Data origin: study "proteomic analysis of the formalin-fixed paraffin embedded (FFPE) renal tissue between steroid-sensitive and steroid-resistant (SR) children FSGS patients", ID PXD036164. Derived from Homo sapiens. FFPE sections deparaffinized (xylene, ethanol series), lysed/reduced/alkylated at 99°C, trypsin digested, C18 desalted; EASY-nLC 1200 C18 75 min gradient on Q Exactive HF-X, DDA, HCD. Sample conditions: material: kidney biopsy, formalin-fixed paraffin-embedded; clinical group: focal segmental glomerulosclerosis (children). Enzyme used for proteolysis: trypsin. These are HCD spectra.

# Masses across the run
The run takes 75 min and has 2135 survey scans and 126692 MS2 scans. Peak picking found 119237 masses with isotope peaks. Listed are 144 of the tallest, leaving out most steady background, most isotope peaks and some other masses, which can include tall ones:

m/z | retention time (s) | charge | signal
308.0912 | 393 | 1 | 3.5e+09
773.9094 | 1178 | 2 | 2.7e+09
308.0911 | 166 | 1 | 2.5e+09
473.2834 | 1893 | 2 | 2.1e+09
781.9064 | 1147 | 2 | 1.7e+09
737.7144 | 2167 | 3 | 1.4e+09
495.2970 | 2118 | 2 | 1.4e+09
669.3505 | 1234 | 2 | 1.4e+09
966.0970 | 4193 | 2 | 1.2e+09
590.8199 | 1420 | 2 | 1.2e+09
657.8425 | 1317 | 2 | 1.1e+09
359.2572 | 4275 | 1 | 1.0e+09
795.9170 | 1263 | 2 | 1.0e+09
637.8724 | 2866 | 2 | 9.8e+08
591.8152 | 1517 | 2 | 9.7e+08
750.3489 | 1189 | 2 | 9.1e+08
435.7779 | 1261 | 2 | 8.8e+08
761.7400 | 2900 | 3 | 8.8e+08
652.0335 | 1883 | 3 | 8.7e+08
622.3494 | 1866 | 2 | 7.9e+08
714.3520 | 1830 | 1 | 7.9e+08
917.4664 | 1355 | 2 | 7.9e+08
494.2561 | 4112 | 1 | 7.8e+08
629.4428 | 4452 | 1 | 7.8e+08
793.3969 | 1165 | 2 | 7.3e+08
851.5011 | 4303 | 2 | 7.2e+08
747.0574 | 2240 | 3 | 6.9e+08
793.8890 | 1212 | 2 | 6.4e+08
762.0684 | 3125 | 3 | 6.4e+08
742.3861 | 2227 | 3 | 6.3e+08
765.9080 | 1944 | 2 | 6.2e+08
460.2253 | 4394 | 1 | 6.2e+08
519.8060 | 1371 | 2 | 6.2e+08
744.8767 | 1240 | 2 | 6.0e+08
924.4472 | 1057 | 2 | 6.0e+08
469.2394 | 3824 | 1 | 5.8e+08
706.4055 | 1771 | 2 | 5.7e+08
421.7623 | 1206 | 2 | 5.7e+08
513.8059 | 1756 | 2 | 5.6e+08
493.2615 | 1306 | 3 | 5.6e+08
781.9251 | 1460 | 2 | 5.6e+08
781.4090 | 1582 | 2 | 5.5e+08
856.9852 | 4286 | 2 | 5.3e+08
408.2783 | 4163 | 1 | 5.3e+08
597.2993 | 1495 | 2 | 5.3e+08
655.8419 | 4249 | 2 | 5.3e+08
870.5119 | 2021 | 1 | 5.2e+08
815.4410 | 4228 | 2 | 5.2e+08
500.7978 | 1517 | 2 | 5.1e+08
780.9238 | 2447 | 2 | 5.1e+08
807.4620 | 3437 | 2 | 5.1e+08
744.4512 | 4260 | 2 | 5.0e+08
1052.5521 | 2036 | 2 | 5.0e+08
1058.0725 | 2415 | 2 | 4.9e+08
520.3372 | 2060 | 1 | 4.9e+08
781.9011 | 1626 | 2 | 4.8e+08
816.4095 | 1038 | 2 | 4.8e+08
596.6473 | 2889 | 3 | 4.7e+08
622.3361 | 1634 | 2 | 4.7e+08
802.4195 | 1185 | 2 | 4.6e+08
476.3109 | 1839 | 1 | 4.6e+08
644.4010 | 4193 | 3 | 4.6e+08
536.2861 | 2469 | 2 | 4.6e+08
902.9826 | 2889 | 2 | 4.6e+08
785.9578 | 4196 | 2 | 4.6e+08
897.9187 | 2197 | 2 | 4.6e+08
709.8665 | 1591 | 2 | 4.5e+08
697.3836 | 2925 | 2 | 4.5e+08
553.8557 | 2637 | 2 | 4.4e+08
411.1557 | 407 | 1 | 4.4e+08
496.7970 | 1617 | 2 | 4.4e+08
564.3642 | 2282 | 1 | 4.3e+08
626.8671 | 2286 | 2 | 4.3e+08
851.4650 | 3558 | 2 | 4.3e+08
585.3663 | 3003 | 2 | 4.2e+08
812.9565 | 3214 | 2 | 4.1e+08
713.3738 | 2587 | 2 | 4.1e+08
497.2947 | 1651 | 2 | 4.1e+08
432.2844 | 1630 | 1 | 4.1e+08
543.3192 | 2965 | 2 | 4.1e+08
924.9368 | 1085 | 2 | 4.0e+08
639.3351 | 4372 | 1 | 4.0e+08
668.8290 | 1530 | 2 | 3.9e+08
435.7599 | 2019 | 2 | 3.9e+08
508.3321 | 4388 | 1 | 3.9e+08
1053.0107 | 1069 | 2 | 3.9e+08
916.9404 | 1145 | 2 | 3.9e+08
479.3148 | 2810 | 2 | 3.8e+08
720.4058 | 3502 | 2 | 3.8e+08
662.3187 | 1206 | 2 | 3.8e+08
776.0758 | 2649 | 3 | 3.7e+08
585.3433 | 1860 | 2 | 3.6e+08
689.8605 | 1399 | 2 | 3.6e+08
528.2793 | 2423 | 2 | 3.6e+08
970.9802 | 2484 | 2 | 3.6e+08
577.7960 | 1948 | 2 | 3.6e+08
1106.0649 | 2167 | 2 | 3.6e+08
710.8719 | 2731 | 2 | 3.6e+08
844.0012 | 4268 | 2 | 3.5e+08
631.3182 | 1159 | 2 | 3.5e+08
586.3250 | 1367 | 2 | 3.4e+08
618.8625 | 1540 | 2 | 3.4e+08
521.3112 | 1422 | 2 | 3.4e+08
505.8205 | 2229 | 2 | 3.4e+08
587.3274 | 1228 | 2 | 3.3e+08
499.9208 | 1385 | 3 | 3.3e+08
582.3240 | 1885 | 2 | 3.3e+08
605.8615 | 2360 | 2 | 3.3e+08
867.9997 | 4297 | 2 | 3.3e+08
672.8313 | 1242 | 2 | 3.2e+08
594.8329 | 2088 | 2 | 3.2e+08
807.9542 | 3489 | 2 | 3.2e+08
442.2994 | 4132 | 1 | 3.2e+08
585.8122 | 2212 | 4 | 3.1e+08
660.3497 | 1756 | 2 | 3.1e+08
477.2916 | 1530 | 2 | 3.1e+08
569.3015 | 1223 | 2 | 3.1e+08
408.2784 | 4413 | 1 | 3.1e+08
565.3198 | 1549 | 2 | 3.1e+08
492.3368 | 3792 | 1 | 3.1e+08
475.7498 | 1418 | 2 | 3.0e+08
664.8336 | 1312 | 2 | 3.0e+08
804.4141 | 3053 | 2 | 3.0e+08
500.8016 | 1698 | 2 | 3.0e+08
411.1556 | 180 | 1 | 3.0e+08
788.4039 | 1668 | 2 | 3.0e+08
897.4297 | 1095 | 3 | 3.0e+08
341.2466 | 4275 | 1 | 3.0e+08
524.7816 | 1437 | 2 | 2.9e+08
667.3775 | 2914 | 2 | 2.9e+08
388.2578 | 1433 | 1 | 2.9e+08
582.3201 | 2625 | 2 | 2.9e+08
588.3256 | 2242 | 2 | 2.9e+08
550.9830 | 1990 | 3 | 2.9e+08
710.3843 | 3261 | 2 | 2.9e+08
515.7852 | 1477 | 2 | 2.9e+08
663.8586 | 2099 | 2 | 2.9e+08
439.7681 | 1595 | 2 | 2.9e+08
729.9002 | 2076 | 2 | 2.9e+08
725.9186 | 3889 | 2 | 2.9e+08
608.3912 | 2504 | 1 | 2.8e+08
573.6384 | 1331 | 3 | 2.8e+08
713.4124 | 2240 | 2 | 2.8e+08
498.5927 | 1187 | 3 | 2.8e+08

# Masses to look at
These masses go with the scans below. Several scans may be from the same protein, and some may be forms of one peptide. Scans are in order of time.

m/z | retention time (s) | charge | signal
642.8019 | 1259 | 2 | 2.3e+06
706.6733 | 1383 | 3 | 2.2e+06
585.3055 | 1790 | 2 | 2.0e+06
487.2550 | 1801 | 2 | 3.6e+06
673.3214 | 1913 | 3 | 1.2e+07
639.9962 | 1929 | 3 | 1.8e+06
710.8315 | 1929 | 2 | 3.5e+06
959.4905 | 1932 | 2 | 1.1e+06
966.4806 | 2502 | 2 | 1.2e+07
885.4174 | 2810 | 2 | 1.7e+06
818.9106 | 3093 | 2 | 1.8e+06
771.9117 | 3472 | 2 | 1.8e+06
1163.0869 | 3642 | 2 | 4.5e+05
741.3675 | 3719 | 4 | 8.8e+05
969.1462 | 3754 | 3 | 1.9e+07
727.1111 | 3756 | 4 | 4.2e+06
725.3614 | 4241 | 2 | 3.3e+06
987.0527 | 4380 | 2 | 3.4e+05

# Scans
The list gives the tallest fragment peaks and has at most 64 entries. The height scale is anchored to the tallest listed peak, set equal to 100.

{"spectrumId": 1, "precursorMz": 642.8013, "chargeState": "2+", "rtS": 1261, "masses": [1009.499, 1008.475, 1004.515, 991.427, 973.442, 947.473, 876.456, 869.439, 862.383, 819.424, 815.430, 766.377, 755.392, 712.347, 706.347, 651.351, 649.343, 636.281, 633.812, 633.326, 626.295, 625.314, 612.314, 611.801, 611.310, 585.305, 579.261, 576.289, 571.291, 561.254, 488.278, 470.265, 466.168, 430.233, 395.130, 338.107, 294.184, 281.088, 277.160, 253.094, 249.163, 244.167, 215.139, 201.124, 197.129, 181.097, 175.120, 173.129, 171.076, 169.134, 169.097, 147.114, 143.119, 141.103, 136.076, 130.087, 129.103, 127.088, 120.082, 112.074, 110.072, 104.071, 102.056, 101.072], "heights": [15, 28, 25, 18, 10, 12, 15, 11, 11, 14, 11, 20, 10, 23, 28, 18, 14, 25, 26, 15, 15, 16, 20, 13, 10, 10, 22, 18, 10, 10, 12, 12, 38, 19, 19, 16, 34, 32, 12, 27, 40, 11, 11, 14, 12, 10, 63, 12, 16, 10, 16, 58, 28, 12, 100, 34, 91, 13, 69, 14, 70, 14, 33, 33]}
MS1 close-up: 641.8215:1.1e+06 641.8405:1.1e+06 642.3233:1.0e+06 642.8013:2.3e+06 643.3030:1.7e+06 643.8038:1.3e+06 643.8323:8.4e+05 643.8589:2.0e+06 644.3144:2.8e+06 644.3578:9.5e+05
Annotation: 147.114 [y1 +K]; 294.184 [y2 +F]; 706.347 [y6]; 819.424 [y7 +L]; 947.473 [y9 +GA]; 1004.515 [y10 +G]; 571.291 [y11++ +H]; 281.088 [b2 +[+27.9949]-DH]; 338.107 [b3 +G]; 395.130 [b4 +G]; 466.168 [b5 +A]; 579.261 [b6 +L]; 636.281 [b7 +G]; 862.383 [b9 +PE]; 991.427 [b10 +E]; 129.103 [y1-H2O]; 130.087 [y1-NH3]; 277.160 [y2-NH3]; 561.254 [b6-H2O]; 253.094 [a2]; 102.056 [imm E]; 110.072 [imm H]; 120.082 [imm F]
ID: [+27.9949]-DHGGALGPEEFK (confidence 0.85)
Protein: Alpha-actinin-4 (ACTN4, O43707)

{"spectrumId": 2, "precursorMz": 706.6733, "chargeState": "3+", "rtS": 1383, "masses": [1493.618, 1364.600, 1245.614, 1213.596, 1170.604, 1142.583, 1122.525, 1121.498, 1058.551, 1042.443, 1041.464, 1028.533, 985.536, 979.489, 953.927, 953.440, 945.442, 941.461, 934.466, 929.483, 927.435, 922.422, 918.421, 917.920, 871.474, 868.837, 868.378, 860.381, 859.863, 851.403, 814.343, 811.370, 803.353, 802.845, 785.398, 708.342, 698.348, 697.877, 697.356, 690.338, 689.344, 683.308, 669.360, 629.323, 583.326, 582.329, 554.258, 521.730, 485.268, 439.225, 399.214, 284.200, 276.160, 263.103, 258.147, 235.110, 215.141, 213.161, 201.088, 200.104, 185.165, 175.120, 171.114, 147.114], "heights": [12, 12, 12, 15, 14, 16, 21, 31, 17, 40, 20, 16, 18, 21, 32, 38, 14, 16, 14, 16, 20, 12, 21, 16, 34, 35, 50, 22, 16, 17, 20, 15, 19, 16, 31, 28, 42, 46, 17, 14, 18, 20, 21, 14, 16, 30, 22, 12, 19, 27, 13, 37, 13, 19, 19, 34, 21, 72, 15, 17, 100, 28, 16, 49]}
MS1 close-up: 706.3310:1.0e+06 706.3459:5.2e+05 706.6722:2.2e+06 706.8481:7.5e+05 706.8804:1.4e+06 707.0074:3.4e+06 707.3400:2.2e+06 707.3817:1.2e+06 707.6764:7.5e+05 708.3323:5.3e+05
Annotation: 147.114 [y1 +K]; 276.160 [y2 +E]; 439.225 [y3 +Y]; 554.258 [y4 +D]; 683.308 [y5 +E]; 814.343 [y6 +M]; 927.435 [y7 +L]; 1121.498 [y8 +H[+57.0215]]; 1364.600 [y10 +NE]; 1493.618 [y11 +E]; 868.378 [y13++ +NQ]; 917.920 [y14++ +V]; 953.440 [y15++ +A]; 213.161 [b2 +VL]; 284.200 [b3 +A]; 258.147 [y2-H2O]; 802.845 [y12-NH3++]; 859.863 [y13-NH3++]; 979.489 [b9-H2O]; 185.165 [a2]; 803.353 [y12-NH3++ isotope]; 918.421 [y14++ isotope]
ID: VLAVNQENEH[+57.0215]LMEDYEK (confidence 0.75)
Protein: Alpha-actinin-4 (ACTN4, O43707), if the peptide is right

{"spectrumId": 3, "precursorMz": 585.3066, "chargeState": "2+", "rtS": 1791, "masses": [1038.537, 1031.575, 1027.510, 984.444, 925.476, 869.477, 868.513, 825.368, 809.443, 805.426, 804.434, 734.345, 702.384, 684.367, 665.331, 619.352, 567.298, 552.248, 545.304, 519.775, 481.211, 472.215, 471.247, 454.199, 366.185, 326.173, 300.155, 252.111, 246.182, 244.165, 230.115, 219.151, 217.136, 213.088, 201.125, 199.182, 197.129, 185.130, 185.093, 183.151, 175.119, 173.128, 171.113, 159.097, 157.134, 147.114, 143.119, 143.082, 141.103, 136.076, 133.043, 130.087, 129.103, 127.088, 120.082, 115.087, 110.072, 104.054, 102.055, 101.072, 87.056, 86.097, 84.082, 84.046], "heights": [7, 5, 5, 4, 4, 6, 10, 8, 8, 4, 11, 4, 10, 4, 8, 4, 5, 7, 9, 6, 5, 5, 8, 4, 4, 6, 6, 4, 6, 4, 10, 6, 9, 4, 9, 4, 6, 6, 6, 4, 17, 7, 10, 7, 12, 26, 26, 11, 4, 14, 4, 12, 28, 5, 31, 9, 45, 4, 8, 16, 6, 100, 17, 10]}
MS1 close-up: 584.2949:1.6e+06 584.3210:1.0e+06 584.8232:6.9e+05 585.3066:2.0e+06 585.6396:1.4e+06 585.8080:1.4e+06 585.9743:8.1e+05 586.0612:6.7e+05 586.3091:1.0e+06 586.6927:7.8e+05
Annotation: 147.114 [y1 +K]; 246.182 [y2 +V]; 804.434 [y7]; 471.247 [y8++ +H]; 366.185 [b3 +[+27.9949]-SLH]; 481.211 [b4 +D]; 552.248 [b5 +A]; 665.331 [b6 +L]; 825.368 [b7 +C[+57.0215]]; 129.103 [y1-H2O]; 130.087 [y1-NH3]; 201.125 [a2]; 300.155 [internal DAL]; 84.082 [imm K-NH3]; 86.097 [imm L/I]; 110.072 [imm H]; 133.043 [imm C(cam)]
ID: [+27.9949]-SLHDALC[+57.0215]VVK (confidence 0.80)
Protein: T-complex protein 1 subunit alpha (TCP1, P17987), if the peptide is right

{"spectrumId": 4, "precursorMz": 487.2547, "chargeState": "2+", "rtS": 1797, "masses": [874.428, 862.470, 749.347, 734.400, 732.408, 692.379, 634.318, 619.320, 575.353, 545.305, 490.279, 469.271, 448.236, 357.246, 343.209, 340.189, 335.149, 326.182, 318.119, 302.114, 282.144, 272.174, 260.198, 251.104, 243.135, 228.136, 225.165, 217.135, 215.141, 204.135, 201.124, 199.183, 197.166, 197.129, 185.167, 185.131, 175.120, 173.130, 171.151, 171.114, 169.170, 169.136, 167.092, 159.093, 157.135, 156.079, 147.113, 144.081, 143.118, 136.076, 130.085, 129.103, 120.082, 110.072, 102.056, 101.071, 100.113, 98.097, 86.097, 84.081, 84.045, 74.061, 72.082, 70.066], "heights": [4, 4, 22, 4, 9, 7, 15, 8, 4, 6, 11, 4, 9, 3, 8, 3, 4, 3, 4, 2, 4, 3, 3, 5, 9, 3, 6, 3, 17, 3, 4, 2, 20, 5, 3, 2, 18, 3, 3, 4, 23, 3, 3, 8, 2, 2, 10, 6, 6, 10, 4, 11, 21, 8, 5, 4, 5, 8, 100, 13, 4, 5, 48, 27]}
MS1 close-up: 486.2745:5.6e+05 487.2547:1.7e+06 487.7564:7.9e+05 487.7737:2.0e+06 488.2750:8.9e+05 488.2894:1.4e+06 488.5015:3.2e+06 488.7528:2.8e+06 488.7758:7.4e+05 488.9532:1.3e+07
Annotation: 175.120 [y1 +R]; 335.149 [y2 +C[+57.0215]]; 448.236 [y3 +L]; 634.318 [y4 +W]; 243.135 [b2 +LE]; 340.189 [b3 +P]; 215.141 [a2]; 70.066 [imm P]; 84.045 [imm E-H2O]; 86.097 [imm L/I]; 102.056 [imm E]; 159.093 [imm W]
ID: LEPWLC[+57.0215]R (confidence 0.98)
Protein: Interferon regulatory factor 7 (IRF7, Q92985)

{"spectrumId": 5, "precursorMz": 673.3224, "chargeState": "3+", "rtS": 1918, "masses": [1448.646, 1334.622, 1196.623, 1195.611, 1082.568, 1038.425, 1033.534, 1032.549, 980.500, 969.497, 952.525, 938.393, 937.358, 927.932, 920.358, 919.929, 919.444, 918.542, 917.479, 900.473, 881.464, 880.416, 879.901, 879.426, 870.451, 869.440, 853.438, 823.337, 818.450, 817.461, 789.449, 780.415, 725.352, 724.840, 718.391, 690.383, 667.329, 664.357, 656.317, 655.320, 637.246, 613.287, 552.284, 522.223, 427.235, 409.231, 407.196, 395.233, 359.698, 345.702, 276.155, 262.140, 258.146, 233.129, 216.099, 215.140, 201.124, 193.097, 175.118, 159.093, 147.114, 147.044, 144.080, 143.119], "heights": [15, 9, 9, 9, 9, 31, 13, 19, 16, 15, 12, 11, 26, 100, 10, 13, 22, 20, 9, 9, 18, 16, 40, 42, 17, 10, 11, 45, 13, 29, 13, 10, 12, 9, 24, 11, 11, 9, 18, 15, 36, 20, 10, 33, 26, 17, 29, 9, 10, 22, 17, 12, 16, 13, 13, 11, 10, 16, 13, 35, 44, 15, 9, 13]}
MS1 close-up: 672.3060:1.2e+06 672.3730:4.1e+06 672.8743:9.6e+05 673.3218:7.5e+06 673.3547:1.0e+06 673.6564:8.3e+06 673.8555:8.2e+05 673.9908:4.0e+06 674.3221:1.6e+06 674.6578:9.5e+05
Annotation: 147.114 [y1 +K]; 262.140 [y2 +D]; 853.438 [y7]; 427.235 [y7++]; 952.525 [y8 +V]; 937.358 [b8]; 920.358 [b8-NH3]
ID: TPFEC[+57.0215]SQSEVMFLSLDK (confidence 0.55)
Protein: Interleukin-1 receptor-associated kinase 3 (IRAK3, Q9Y616), if the peptide is right

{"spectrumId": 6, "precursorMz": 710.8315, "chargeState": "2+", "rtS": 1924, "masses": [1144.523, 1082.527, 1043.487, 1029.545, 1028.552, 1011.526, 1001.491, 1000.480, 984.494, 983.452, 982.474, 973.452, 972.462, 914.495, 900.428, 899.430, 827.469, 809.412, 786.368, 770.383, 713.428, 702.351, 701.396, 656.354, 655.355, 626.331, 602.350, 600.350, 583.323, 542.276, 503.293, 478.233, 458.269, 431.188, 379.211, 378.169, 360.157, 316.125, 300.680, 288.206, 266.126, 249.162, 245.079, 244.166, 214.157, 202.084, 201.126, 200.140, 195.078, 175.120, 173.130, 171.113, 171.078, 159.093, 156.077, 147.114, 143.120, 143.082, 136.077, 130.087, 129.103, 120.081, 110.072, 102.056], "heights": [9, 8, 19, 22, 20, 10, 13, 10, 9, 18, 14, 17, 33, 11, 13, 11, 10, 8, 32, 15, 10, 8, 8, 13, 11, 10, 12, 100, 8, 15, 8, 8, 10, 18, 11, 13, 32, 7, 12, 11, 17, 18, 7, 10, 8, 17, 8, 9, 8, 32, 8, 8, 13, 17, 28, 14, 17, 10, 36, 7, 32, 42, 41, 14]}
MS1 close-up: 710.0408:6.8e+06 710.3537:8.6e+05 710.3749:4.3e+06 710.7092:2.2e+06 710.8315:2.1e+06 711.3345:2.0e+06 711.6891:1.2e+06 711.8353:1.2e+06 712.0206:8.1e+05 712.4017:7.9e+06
Annotation: 175.120 [y1 +R]; 288.206 [y2 +L]; 626.331 [y5 +NSH]; 786.368 [y6 +C[+57.0215]]; 972.462 [y7 +W]; 1043.487 [y8 +A]; 1144.523 [y9 +T]; 378.169 [b3 +[+27.9949]-TFT]; 360.157 [b3-H2O]; 431.188 [b4-H2O]; 102.056 [a1]; 110.072 [imm H]; 120.081 [imm F]; 159.093 [imm W]
ID: [+27.9949]-TFTAWC[+57.0215]NSHLR (confidence 0.85)
Protein: Alpha-actinin-4 (ACTN4, O43707) (or a close relative)

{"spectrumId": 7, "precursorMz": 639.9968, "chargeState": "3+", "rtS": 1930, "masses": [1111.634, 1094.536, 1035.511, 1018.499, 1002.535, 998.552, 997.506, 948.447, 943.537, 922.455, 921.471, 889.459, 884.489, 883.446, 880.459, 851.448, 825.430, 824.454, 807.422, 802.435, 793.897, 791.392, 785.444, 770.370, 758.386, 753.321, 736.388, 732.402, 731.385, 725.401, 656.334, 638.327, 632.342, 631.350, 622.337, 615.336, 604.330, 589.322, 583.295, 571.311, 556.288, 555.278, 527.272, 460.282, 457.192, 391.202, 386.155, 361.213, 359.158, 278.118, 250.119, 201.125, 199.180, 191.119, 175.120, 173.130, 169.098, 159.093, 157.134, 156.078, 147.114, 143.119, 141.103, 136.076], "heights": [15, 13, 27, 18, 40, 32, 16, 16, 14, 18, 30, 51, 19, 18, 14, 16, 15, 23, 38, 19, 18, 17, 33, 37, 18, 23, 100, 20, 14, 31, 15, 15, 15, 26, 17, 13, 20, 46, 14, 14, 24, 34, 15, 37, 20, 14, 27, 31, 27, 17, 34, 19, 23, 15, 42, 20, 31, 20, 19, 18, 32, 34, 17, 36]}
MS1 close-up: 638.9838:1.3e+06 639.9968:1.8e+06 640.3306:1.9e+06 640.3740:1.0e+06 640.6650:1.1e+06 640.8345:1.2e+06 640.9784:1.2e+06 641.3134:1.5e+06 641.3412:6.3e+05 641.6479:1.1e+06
Annotation: 147.114 [y1 +K]; 361.213 [y3 +AE[+14.0157]]; 460.282 [y4 +V]; 589.322 [y5 +E]; 736.388 [y6 +F]; 807.422 [y7 +A]; 921.471 [y8 +N]; 1035.511 [y9 +N]; 359.158 [b3 +KDD]; 555.278 [b5 +PV]; 656.334 [b6 +T]; 770.370 [b7 +N]; 883.446 [b8 +L]; 997.506 [b9 +N]; 571.311 [y5-H2O]; 1018.499 [y9-NH3]
ID: KDDPVTNLNNAFEVAE[+14.0157]K (confidence 0.85)
Protein: Alpha-actinin-4 (ACTN4, O43707)

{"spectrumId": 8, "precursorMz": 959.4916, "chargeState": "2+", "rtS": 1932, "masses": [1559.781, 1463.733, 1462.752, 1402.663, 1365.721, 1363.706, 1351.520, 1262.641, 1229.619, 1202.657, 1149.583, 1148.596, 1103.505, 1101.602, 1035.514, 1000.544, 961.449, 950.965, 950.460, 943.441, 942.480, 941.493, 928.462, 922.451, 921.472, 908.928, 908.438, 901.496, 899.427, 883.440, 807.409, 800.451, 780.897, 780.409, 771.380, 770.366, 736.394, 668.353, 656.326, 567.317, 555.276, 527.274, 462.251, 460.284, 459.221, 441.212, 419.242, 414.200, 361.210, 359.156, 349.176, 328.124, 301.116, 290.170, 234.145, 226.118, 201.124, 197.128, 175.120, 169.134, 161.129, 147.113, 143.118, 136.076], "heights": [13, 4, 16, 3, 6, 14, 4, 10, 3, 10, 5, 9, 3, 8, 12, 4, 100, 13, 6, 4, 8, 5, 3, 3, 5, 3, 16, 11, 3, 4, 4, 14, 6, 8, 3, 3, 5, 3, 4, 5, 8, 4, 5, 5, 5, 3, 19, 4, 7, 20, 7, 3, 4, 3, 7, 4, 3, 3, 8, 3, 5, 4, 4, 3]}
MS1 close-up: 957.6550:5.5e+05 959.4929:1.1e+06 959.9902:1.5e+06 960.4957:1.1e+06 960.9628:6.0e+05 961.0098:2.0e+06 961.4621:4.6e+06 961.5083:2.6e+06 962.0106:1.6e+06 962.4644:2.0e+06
Same neutral mass as scan 7, in a different charge state and at about the same time. The peaks in common include scan 7's b8, y1, y3, y4, y6, y7, y8 and y9.
Annotation: 147.113 [y1 +K]; 290.170 [y2 +E[+14.0157]]; 361.210 [y3 +A]; 460.284 [y4 +V]; 736.394 [y6 +FE]; 807.409 [y7 +A]; 921.472 [y8 +N]; 1035.514 [y9 +N]; 1148.596 [y10 +L]; 1262.641 [y11 +N]; 1363.706 [y12 +T]; 1462.752 [y13 +V]; 1559.781 [y14 +P]; 780.409 [y14++]; 359.156 [b3 +KDD]; 555.276 [b5 +PV]; 656.326 [b6 +T]; 770.366 [b7 +N]; 883.440 [b8 +L]; 226.118 [b2-H2O]; 950.460 [parent-H2O++]; 950.965 [parent-NH3++]
ID: KDDPVTNLNNAFEVAE[+14.0157]K (confidence 0.55); or KDDPVTNLNNAFEVAEK[+14.0157] (confidence 0.35)
Same sequence; the site is what is uncertain.
Protein: Alpha-actinin-4 (ACTN4, O43707)

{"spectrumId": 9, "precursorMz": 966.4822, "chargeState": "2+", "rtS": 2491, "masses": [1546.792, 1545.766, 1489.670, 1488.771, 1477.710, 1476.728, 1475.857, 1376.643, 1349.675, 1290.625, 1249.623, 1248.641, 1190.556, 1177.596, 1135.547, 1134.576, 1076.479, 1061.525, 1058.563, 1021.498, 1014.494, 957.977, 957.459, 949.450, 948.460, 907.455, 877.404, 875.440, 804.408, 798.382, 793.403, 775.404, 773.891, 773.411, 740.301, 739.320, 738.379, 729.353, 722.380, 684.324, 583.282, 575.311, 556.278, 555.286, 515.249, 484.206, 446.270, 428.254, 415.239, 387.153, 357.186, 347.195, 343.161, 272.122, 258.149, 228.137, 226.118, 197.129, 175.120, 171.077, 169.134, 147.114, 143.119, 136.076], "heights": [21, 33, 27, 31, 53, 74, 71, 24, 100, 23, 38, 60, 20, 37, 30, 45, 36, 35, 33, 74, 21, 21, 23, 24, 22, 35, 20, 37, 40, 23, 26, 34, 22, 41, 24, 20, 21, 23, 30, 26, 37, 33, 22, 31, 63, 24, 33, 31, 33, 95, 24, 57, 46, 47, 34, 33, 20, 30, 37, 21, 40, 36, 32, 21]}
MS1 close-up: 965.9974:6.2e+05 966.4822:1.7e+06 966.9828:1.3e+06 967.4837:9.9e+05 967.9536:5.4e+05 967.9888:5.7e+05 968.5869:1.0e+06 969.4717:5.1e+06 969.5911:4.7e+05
Annotation: 147.114 [y1 +K]; 347.195 [y3 +AE]; 446.270 [y4 +V]; 575.311 [y5 +E]; 722.380 [y6 +F]; 793.403 [y7 +A]; 907.455 [y8 +N]; 1021.498 [y9 +N]; 1134.576 [y10 +L]; 1248.641 [y11 +N]; 1349.675 [y12 +T]; 1545.766 [y14 +PV]; 773.411 [y14++]; 272.122 [b2 +K[+27.9949]D]; 387.153 [b3 +D]; 484.206 [b4 +P]; 583.282 [b5 +V]; 684.324 [b6 +T]; 798.382 [b7 +N]; 258.149 [y2-H2O]; 428.254 [y4-H2O]; 775.404 [y7-H2O]; 957.459 [parent-H2O++]; 957.977 [parent-NH3++]; 169.134 [internal PV-CO]; 197.129 [internal PV]; 228.137 [internal NL]
ID: K[+27.9949]DDPVTNLNNAFEVAEK (confidence 0.80); or [+27.9949]-KDDPVTNLNNAFEVAEK (confidence 0.10)
Same sequence; the site is what is uncertain.
Protein: Alpha-actinin-4 (ACTN4, O43707)

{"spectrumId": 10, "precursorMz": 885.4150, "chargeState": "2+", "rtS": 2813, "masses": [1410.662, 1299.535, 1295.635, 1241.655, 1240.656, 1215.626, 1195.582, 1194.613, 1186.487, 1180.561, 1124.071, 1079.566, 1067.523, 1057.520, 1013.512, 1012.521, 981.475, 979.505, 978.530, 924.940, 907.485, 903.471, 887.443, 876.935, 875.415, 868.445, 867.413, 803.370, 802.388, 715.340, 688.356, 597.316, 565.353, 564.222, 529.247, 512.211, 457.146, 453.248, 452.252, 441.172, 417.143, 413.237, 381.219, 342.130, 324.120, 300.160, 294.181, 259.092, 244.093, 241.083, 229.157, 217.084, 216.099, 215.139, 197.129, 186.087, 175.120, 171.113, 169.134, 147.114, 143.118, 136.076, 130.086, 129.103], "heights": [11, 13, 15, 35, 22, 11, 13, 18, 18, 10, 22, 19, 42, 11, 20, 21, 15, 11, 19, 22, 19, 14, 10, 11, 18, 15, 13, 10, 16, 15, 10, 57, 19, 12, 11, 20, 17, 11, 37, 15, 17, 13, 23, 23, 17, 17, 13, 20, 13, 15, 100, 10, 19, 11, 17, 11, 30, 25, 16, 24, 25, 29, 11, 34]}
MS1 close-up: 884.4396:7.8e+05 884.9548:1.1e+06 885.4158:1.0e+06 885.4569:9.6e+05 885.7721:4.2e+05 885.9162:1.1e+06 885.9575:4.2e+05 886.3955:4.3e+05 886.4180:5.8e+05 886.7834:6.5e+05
Annotation: 147.114 [y1 +K]; 294.181 [y2 +F]; 381.219 [y3 +S]; 452.252 [y4 +A]; 907.485 [y8]; 978.530 [y9 +A]; 1079.566 [y10 +T]; 1194.613 [y11 +D]; 1295.635 [y12 +T]; 1410.662 [y13 +D]; 259.092 [b2 +[+27.9949]-ET]; 129.103 [y1-H2O]; 130.086 [y1-NH3]; 241.083 [b2-H2O]; 342.130 [b3-H2O]
ID: [+27.9949]-ETTDTDTADQVIASFK (confidence 0.80); or ET[+27.9949]TDTDTADQVIASFK (confidence 0.05)
Same sequence; the site is what is uncertain.
Protein: Alpha-actinin-4 (ACTN4, O43707)

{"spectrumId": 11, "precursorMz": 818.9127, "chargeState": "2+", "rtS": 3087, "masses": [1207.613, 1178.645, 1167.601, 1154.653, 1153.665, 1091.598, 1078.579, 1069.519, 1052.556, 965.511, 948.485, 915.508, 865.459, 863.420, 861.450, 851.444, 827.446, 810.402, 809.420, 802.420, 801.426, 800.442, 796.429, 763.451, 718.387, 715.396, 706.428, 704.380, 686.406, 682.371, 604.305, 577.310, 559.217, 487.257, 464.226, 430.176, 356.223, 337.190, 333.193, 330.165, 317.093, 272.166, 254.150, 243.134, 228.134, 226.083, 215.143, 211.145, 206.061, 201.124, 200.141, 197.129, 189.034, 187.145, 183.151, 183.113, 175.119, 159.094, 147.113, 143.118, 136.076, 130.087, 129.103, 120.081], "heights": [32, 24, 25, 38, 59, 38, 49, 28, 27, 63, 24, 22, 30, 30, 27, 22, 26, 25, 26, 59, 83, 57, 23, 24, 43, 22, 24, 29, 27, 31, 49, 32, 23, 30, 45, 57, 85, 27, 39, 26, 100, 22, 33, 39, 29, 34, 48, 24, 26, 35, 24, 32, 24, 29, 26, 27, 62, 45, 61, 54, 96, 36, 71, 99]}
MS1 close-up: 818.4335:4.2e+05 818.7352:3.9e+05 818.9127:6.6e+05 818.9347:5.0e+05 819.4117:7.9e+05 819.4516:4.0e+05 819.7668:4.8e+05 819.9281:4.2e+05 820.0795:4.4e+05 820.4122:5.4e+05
Annotation: 147.113 [y1 +K]; 704.380 [y6]; 965.511 [y8 +NF]; 1078.579 [y9 +I]; 1207.613 [y10 +E]; 189.034 [b1 +[+27.9949]-C[+57.0215]]; 317.093 [b2 +Q]; 430.176 [b3 +L]; 559.217 [b4 +E]; 129.103 [y1-H2O]; 130.087 [y1-NH3]; 948.485 [y8-NH3]; 810.402 [parent-NH3++]; 120.081 [imm F]
ID: [+27.9949]-C[+57.0215]QLEINFNTLQTK (confidence 0.90)
Protein: Alpha-actinin-4 (ACTN4, O43707) (or a close relative)

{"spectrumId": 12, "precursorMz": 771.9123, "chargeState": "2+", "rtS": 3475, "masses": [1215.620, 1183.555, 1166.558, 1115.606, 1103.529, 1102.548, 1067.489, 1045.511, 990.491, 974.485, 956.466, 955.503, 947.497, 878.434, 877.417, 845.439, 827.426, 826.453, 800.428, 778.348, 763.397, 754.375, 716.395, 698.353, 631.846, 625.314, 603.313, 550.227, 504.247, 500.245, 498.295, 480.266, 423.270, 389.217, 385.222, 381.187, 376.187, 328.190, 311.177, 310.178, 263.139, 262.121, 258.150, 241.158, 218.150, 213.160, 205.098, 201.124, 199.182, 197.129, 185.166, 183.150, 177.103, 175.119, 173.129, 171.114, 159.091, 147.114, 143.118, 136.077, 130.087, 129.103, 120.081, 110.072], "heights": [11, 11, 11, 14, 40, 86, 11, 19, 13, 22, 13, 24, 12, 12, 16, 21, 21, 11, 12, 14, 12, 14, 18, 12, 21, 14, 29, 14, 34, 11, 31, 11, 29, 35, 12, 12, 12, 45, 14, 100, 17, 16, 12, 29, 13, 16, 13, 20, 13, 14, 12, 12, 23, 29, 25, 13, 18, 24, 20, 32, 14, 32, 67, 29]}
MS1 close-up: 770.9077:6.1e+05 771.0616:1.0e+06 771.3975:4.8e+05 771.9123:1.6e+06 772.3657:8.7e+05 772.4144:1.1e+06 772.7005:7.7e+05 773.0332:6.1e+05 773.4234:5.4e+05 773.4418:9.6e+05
Annotation: 147.114 [y1 +K]; 218.150 [y2 +A]; 389.217 [y4 +GN]; 504.247 [y5 +D]; 603.313 [y6 +V]; 716.395 [y7 +I]; 845.439 [y8 +E]; 974.485 [y9 +E]; 1045.511 [y10 +A]; 1102.548 [y11 +G]; 1215.620 [y12 +I]; 241.158 [b2 +[+27.9949]-LV]; 328.190 [b3 +S]; 498.295 [b5 +IG]; 827.426 [b8 +AEE]; 129.103 [y1-H2O]; 130.087 [y1-NH3]; 201.124 [y2-NH3]; 956.466 [y9-H2O]; 310.178 [b3-H2O]; 423.270 [b4-H2O]; 213.160 [a2]; 763.397 [parent-NH3++]; 143.118 [internal IG-CO]; 171.114 [internal IG]
ID: [+27.9949]-LVSIGAEEIVDGNAK (confidence 0.90)
Protein: Alpha-actinin-4 (ACTN4, O43707)

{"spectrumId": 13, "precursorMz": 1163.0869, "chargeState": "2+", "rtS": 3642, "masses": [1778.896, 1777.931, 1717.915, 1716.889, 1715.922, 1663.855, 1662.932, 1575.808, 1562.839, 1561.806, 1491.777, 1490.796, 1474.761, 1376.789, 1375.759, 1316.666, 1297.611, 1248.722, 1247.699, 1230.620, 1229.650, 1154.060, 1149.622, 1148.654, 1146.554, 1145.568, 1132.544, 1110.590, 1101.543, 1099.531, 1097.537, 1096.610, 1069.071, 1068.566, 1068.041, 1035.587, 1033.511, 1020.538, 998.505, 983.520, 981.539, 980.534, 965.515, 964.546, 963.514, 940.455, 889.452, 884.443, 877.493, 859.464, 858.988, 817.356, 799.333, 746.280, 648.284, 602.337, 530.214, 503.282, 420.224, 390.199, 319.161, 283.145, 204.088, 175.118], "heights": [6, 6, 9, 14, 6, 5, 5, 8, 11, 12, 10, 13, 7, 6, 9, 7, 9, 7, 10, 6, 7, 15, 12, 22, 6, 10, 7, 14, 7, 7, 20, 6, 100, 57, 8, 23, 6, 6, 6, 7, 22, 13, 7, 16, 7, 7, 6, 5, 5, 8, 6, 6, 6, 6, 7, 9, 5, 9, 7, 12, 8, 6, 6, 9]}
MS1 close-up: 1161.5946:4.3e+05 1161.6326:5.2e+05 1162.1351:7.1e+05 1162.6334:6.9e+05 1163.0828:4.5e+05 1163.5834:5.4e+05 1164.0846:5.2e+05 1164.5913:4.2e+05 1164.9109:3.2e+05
Annotation: 319.161 [y3 +GDK]; 390.199 [y4 +A]; 503.282 [y5 +L]; 964.546 [y9]; 1035.587 [y10 +A]; 1148.654 [y11 +I]; 1777.931 [y17]; 530.214 [b5-H2O]; 746.280 [b7-H2O]; 1154.060 [parent-H2O++]
ID: ETTDTDTADQVIASFKVLAGDK (confidence 0.90)
Protein: Alpha-actinin-4 (ACTN4, O43707)

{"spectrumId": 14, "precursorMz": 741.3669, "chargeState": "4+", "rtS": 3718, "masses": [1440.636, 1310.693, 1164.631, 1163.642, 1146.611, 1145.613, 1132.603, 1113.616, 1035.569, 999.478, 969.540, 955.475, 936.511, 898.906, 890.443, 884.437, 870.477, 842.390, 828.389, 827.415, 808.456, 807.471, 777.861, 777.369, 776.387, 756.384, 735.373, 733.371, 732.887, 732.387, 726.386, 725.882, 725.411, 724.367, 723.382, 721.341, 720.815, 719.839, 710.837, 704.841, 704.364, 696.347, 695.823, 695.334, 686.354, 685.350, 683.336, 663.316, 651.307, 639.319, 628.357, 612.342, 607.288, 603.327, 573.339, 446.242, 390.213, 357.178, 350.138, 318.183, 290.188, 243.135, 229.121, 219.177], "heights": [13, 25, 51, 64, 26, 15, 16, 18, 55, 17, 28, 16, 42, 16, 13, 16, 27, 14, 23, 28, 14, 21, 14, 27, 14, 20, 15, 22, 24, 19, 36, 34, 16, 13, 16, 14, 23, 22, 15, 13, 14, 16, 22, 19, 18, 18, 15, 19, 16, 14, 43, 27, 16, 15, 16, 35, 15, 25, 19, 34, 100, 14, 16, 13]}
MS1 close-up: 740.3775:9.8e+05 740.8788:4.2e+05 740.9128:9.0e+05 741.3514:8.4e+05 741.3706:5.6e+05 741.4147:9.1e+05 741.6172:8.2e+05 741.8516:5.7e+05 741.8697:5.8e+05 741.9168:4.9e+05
Annotation: 390.213 [y3 +NTR]; 603.327 [y5 +NV]; 884.437 [y7 +SH[+57.0215]]; 999.478 [y8 +D]; 663.316 [y10++ +YY]; 1440.636 [y11 +D]; 720.815 [y11++]; 777.369 [y12++ +L]; 898.906 [y14++ +NE]; 229.121 [b2 +VE]; 357.178 [b3 +Q]; 612.342 [b6 +IAA]; 725.411 [b7 +I]; 1035.569 [b10-H2O]
ID: VEQIAAIAQELNELDYYDSH[+57.0215]NVNTR (confidence 0.35)
Protein: Alpha-actinin-4 (ACTN4, O43707), if the peptide is right

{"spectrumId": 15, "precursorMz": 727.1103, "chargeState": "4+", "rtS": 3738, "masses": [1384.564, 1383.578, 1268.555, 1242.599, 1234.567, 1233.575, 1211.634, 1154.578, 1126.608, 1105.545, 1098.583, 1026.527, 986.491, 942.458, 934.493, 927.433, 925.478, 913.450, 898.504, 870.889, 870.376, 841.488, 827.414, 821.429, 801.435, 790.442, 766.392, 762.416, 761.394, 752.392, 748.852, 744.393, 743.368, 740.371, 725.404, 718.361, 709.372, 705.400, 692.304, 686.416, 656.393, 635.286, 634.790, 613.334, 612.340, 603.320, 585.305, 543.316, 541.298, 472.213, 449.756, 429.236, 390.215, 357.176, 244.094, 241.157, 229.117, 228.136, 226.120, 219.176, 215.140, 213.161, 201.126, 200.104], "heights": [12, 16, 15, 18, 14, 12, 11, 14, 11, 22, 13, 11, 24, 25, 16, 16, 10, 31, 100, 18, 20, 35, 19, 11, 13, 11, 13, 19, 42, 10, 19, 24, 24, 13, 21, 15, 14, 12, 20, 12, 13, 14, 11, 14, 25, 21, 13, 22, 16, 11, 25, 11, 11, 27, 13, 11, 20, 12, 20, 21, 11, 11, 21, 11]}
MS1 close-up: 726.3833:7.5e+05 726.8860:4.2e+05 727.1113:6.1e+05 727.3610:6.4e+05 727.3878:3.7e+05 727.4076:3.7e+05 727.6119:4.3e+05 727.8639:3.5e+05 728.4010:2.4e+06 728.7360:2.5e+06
Annotation: 390.215 [y3 +NTR]; 603.320 [y5 +NV]; 740.371 [y6 +H]; 827.414 [y7 +S]; 1268.555 [y10 +YYD]; 634.790 [y10++]; 1383.578 [y11 +D]; 692.304 [y11++]; 748.852 [y12++ +L]; 870.376 [y14++ +NE]; 229.117 [b2 +VE]; 357.176 [b3 +Q]; 541.298 [b5 +IA]; 612.340 [b6 +A]; 585.305 [y5-H2O]; 201.126 [a2]; 635.286 [y10++ isotope]
ID: VEQIAAIAQELNELDYYDSHNVNTR (confidence 0.99)
Protein: Alpha-actinin-4 (ACTN4, O43707)

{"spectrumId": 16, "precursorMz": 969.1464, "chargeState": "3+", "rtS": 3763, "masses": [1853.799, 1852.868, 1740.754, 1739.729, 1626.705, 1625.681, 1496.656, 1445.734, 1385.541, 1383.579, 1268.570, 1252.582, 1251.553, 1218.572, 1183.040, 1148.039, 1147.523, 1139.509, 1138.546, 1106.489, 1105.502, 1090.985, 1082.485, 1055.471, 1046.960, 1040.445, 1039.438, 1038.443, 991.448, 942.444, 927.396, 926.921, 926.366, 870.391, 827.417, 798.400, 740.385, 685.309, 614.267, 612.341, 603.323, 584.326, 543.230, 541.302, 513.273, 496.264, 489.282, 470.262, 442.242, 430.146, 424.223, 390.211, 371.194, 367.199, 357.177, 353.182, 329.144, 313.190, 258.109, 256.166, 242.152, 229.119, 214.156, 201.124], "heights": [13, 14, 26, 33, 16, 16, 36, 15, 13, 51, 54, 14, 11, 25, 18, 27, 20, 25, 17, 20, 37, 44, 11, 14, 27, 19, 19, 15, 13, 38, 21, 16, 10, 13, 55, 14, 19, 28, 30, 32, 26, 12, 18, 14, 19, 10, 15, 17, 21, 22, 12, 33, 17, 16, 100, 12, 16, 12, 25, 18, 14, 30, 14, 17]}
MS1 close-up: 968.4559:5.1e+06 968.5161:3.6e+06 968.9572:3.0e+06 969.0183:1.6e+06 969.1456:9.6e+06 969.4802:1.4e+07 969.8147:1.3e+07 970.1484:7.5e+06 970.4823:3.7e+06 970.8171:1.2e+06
The same neutral mass as scan 15, at another charge and at about the same time. Recurring here: that scan's b6, y3, y5, y6, y7, y10, y11 and y14++.
Annotation: 390.211 [y3 +NTR]; 489.282 [y4 +V]; 603.323 [y5 +N]; 740.385 [y6 +H]; 827.417 [y7 +S]; 942.444 [y8 +D]; 1105.502 [y9 +Y]; 1268.570 [y10 +Y]; 1383.579 [y11 +D]; 1496.656 [y12 +L]; 1739.729 [y14 +NE]; 870.391 [y14++]; 1852.868 [y15 +L]; 926.921 [y15++]; 991.448 [y16++ +E]; 1055.471 [y17++ +Q]; 1090.985 [y18++ +A]; 1147.523 [y19++ +I]; 1183.040 [y20++ +A]; 1218.572 [y21++ +A]; 229.119 [b2 +VE]; 357.177 [b3 +Q]; 470.262 [b4 +I]; 541.302 [b5 +A]; 612.341 [b6 +A]; 1251.553 [y10-NH3]; 1046.960 [y17-NH3++]; 1082.485 [y18-NH3++]; 1138.546 [y19-H2O++]; 201.124 [a2]; 214.156 [internal QI-CO]; 242.152 [internal QI]; 256.166 [internal IAA]; 258.109 [internal EQ]; 313.190 [internal QIA]; 329.144 [internal AQE]; 353.182 [internal EQI-H2O]; 371.194 [internal EQI]
ID: VEQIAAIAQELNELDYYDSHNVNTR (confidence 0.99)
Protein: Alpha-actinin-4 (ACTN4, O43707)

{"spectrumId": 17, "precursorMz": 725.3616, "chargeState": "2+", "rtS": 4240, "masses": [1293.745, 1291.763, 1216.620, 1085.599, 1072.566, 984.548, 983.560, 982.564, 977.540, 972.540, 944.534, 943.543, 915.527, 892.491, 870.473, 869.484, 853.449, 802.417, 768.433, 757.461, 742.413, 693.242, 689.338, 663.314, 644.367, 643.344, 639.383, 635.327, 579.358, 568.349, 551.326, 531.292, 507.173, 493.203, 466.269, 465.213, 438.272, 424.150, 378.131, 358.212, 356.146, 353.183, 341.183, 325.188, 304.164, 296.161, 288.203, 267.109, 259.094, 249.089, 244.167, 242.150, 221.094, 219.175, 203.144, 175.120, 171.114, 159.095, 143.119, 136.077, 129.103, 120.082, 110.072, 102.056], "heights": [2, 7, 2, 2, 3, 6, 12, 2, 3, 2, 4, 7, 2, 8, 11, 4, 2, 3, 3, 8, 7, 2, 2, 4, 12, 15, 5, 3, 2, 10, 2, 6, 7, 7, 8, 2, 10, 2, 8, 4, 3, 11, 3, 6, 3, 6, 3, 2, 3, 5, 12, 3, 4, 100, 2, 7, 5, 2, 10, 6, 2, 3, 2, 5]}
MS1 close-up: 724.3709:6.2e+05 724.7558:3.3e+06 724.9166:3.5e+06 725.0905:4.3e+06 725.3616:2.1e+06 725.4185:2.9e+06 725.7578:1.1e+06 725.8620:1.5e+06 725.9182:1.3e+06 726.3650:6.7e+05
Annotation: 175.120 [y1 +R]; 288.203 [y2 +I]; 531.292 [y4 +NE]; 644.367 [y5 +L]; 757.461 [y6 +L]; 943.543 [y7 +W]; 1072.566 [y8 +E]; 249.089 [b2 +[+27.9949]-GY]; 378.131 [b3 +E]; 507.173 [b4 +E]; 693.242 [b5 +W]; 221.094 [a2]; 102.056 [imm E]; 136.077 [imm Y]; 159.095 [imm W]
ID: [+27.9949]-GYEEWLLNEIR (confidence 0.90)
Protein: Alpha-actinin-4 (ACTN4, O43707) (or a close relative)

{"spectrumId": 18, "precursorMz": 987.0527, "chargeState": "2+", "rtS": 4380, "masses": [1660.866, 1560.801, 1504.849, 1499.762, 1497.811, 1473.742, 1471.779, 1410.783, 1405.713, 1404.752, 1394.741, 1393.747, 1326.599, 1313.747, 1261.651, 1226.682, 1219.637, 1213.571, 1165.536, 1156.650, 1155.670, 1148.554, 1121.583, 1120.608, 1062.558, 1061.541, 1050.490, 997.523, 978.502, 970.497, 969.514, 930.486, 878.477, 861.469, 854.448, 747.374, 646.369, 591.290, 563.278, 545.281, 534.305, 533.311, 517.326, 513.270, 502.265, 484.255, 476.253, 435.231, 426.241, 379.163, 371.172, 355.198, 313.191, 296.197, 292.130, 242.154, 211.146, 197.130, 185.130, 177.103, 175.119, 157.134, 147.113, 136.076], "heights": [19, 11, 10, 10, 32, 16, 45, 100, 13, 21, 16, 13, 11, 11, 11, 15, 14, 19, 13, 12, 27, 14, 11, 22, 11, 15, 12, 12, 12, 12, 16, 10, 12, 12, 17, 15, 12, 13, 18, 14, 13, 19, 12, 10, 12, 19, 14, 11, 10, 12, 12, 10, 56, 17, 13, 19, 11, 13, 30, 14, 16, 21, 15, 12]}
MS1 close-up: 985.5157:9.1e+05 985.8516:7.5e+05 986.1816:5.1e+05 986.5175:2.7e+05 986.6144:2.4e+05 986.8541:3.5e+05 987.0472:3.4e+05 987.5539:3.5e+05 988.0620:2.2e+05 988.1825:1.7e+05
Annotation: 147.113 [y1 +K]; 533.311 [y4 +SWL]; 1155.670 [y10]; 1313.747 [y12 +SA]; 1410.783 [y13 +P]; 1497.811 [y14 +S]; 1660.866 [y15 +Y]; 185.130 [b2 +AL]; 313.191 [b3 +Q]; 476.253 [b4 +Y]; 563.278 [b5 +S]; 747.374 [b7 +PS]; 1393.747 [y13-NH3]; 545.281 [b5-H2O]; 970.497 [b10-H2O]; 157.134 [a2]; 379.163 [internal QYS]; 136.076 [imm Y]; 1394.741 [y13-NH3 isotope]
ID: ALQYSPSAGIPELLSWLK (confidence 0.99)
Protein: Kynurenine/alpha-aminoadipate aminotransferase, mitochondrial (AADAT, Q8N5Z0)

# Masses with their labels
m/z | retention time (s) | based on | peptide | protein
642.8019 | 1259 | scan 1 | [+27.9949]-DHGGALGPEEFK | ACTN4
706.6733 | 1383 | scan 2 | VLAVNQENEH[+57.0215]LMEDYEK (uncertain) | ACTN4, if the peptide is right
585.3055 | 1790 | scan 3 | [+27.9949]-SLHDALC[+57.0215]VVK (uncertain) | TCP1, if the peptide is right
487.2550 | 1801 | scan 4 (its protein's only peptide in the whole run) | LEPWLC[+57.0215]R | IRF7 (rests on one peptide)
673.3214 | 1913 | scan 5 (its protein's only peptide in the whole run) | TPFEC[+57.0215]SQSEVMFLSLDK (uncertain) | IRAK3, if the peptide is right (rests on one peptide)
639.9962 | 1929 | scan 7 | KDDPVTNLNNAFEVAE[+14.0157]K | ACTN4
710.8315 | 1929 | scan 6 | [+27.9949]-TFTAWC[+57.0215]NSHLR | ACTN4 (or a close relative)
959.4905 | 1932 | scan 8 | KDDPVTNLNNAFEVAE[+14.0157]K (site uncertain) | ACTN4
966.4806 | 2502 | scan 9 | K[+27.9949]DDPVTNLNNAFEVAEK (site uncertain) | ACTN4
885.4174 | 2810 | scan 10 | [+27.9949]-ETTDTDTADQVIASFK (site uncertain) | ACTN4
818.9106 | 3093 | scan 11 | [+27.9949]-C[+57.0215]QLEINFNTLQTK | ACTN4 (or a close relative)
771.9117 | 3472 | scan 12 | [+27.9949]-LVSIGAEEIVDGNAK | ACTN4
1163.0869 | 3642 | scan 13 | ETTDTDTADQVIASFKVLAGDK | ACTN4
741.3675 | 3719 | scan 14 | VEQIAAIAQELNELDYYDSH[+57.0215]NVNTR (only a guess) | ACTN4, if the peptide is right
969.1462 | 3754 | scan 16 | VEQIAAIAQELNELDYYDSHNVNTR | ACTN4
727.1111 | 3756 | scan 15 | VEQIAAIAQELNELDYYDSHNVNTR | ACTN4
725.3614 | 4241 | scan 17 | [+27.9949]-GYEEWLLNEIR | ACTN4 (or a close relative)
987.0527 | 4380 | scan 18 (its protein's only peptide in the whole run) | ALQYSPSAGIPELLSWLK | AADAT (rests on one peptide)

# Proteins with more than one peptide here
- Scans 1, 6, 7, 8, 9, 10, 11, 12, 13, 15, 16 and 17: 9 peptides of Alpha-actinin-4 (ACTN4, O43707). These scans cover residues 55-65, 126-140, 217-233, 351-363, 396-406, 470-494, 780-791 and 838-859 of its 911 residues. 3 of the peptides could also come from a close relative. Scans 2 and 14 may belong here too.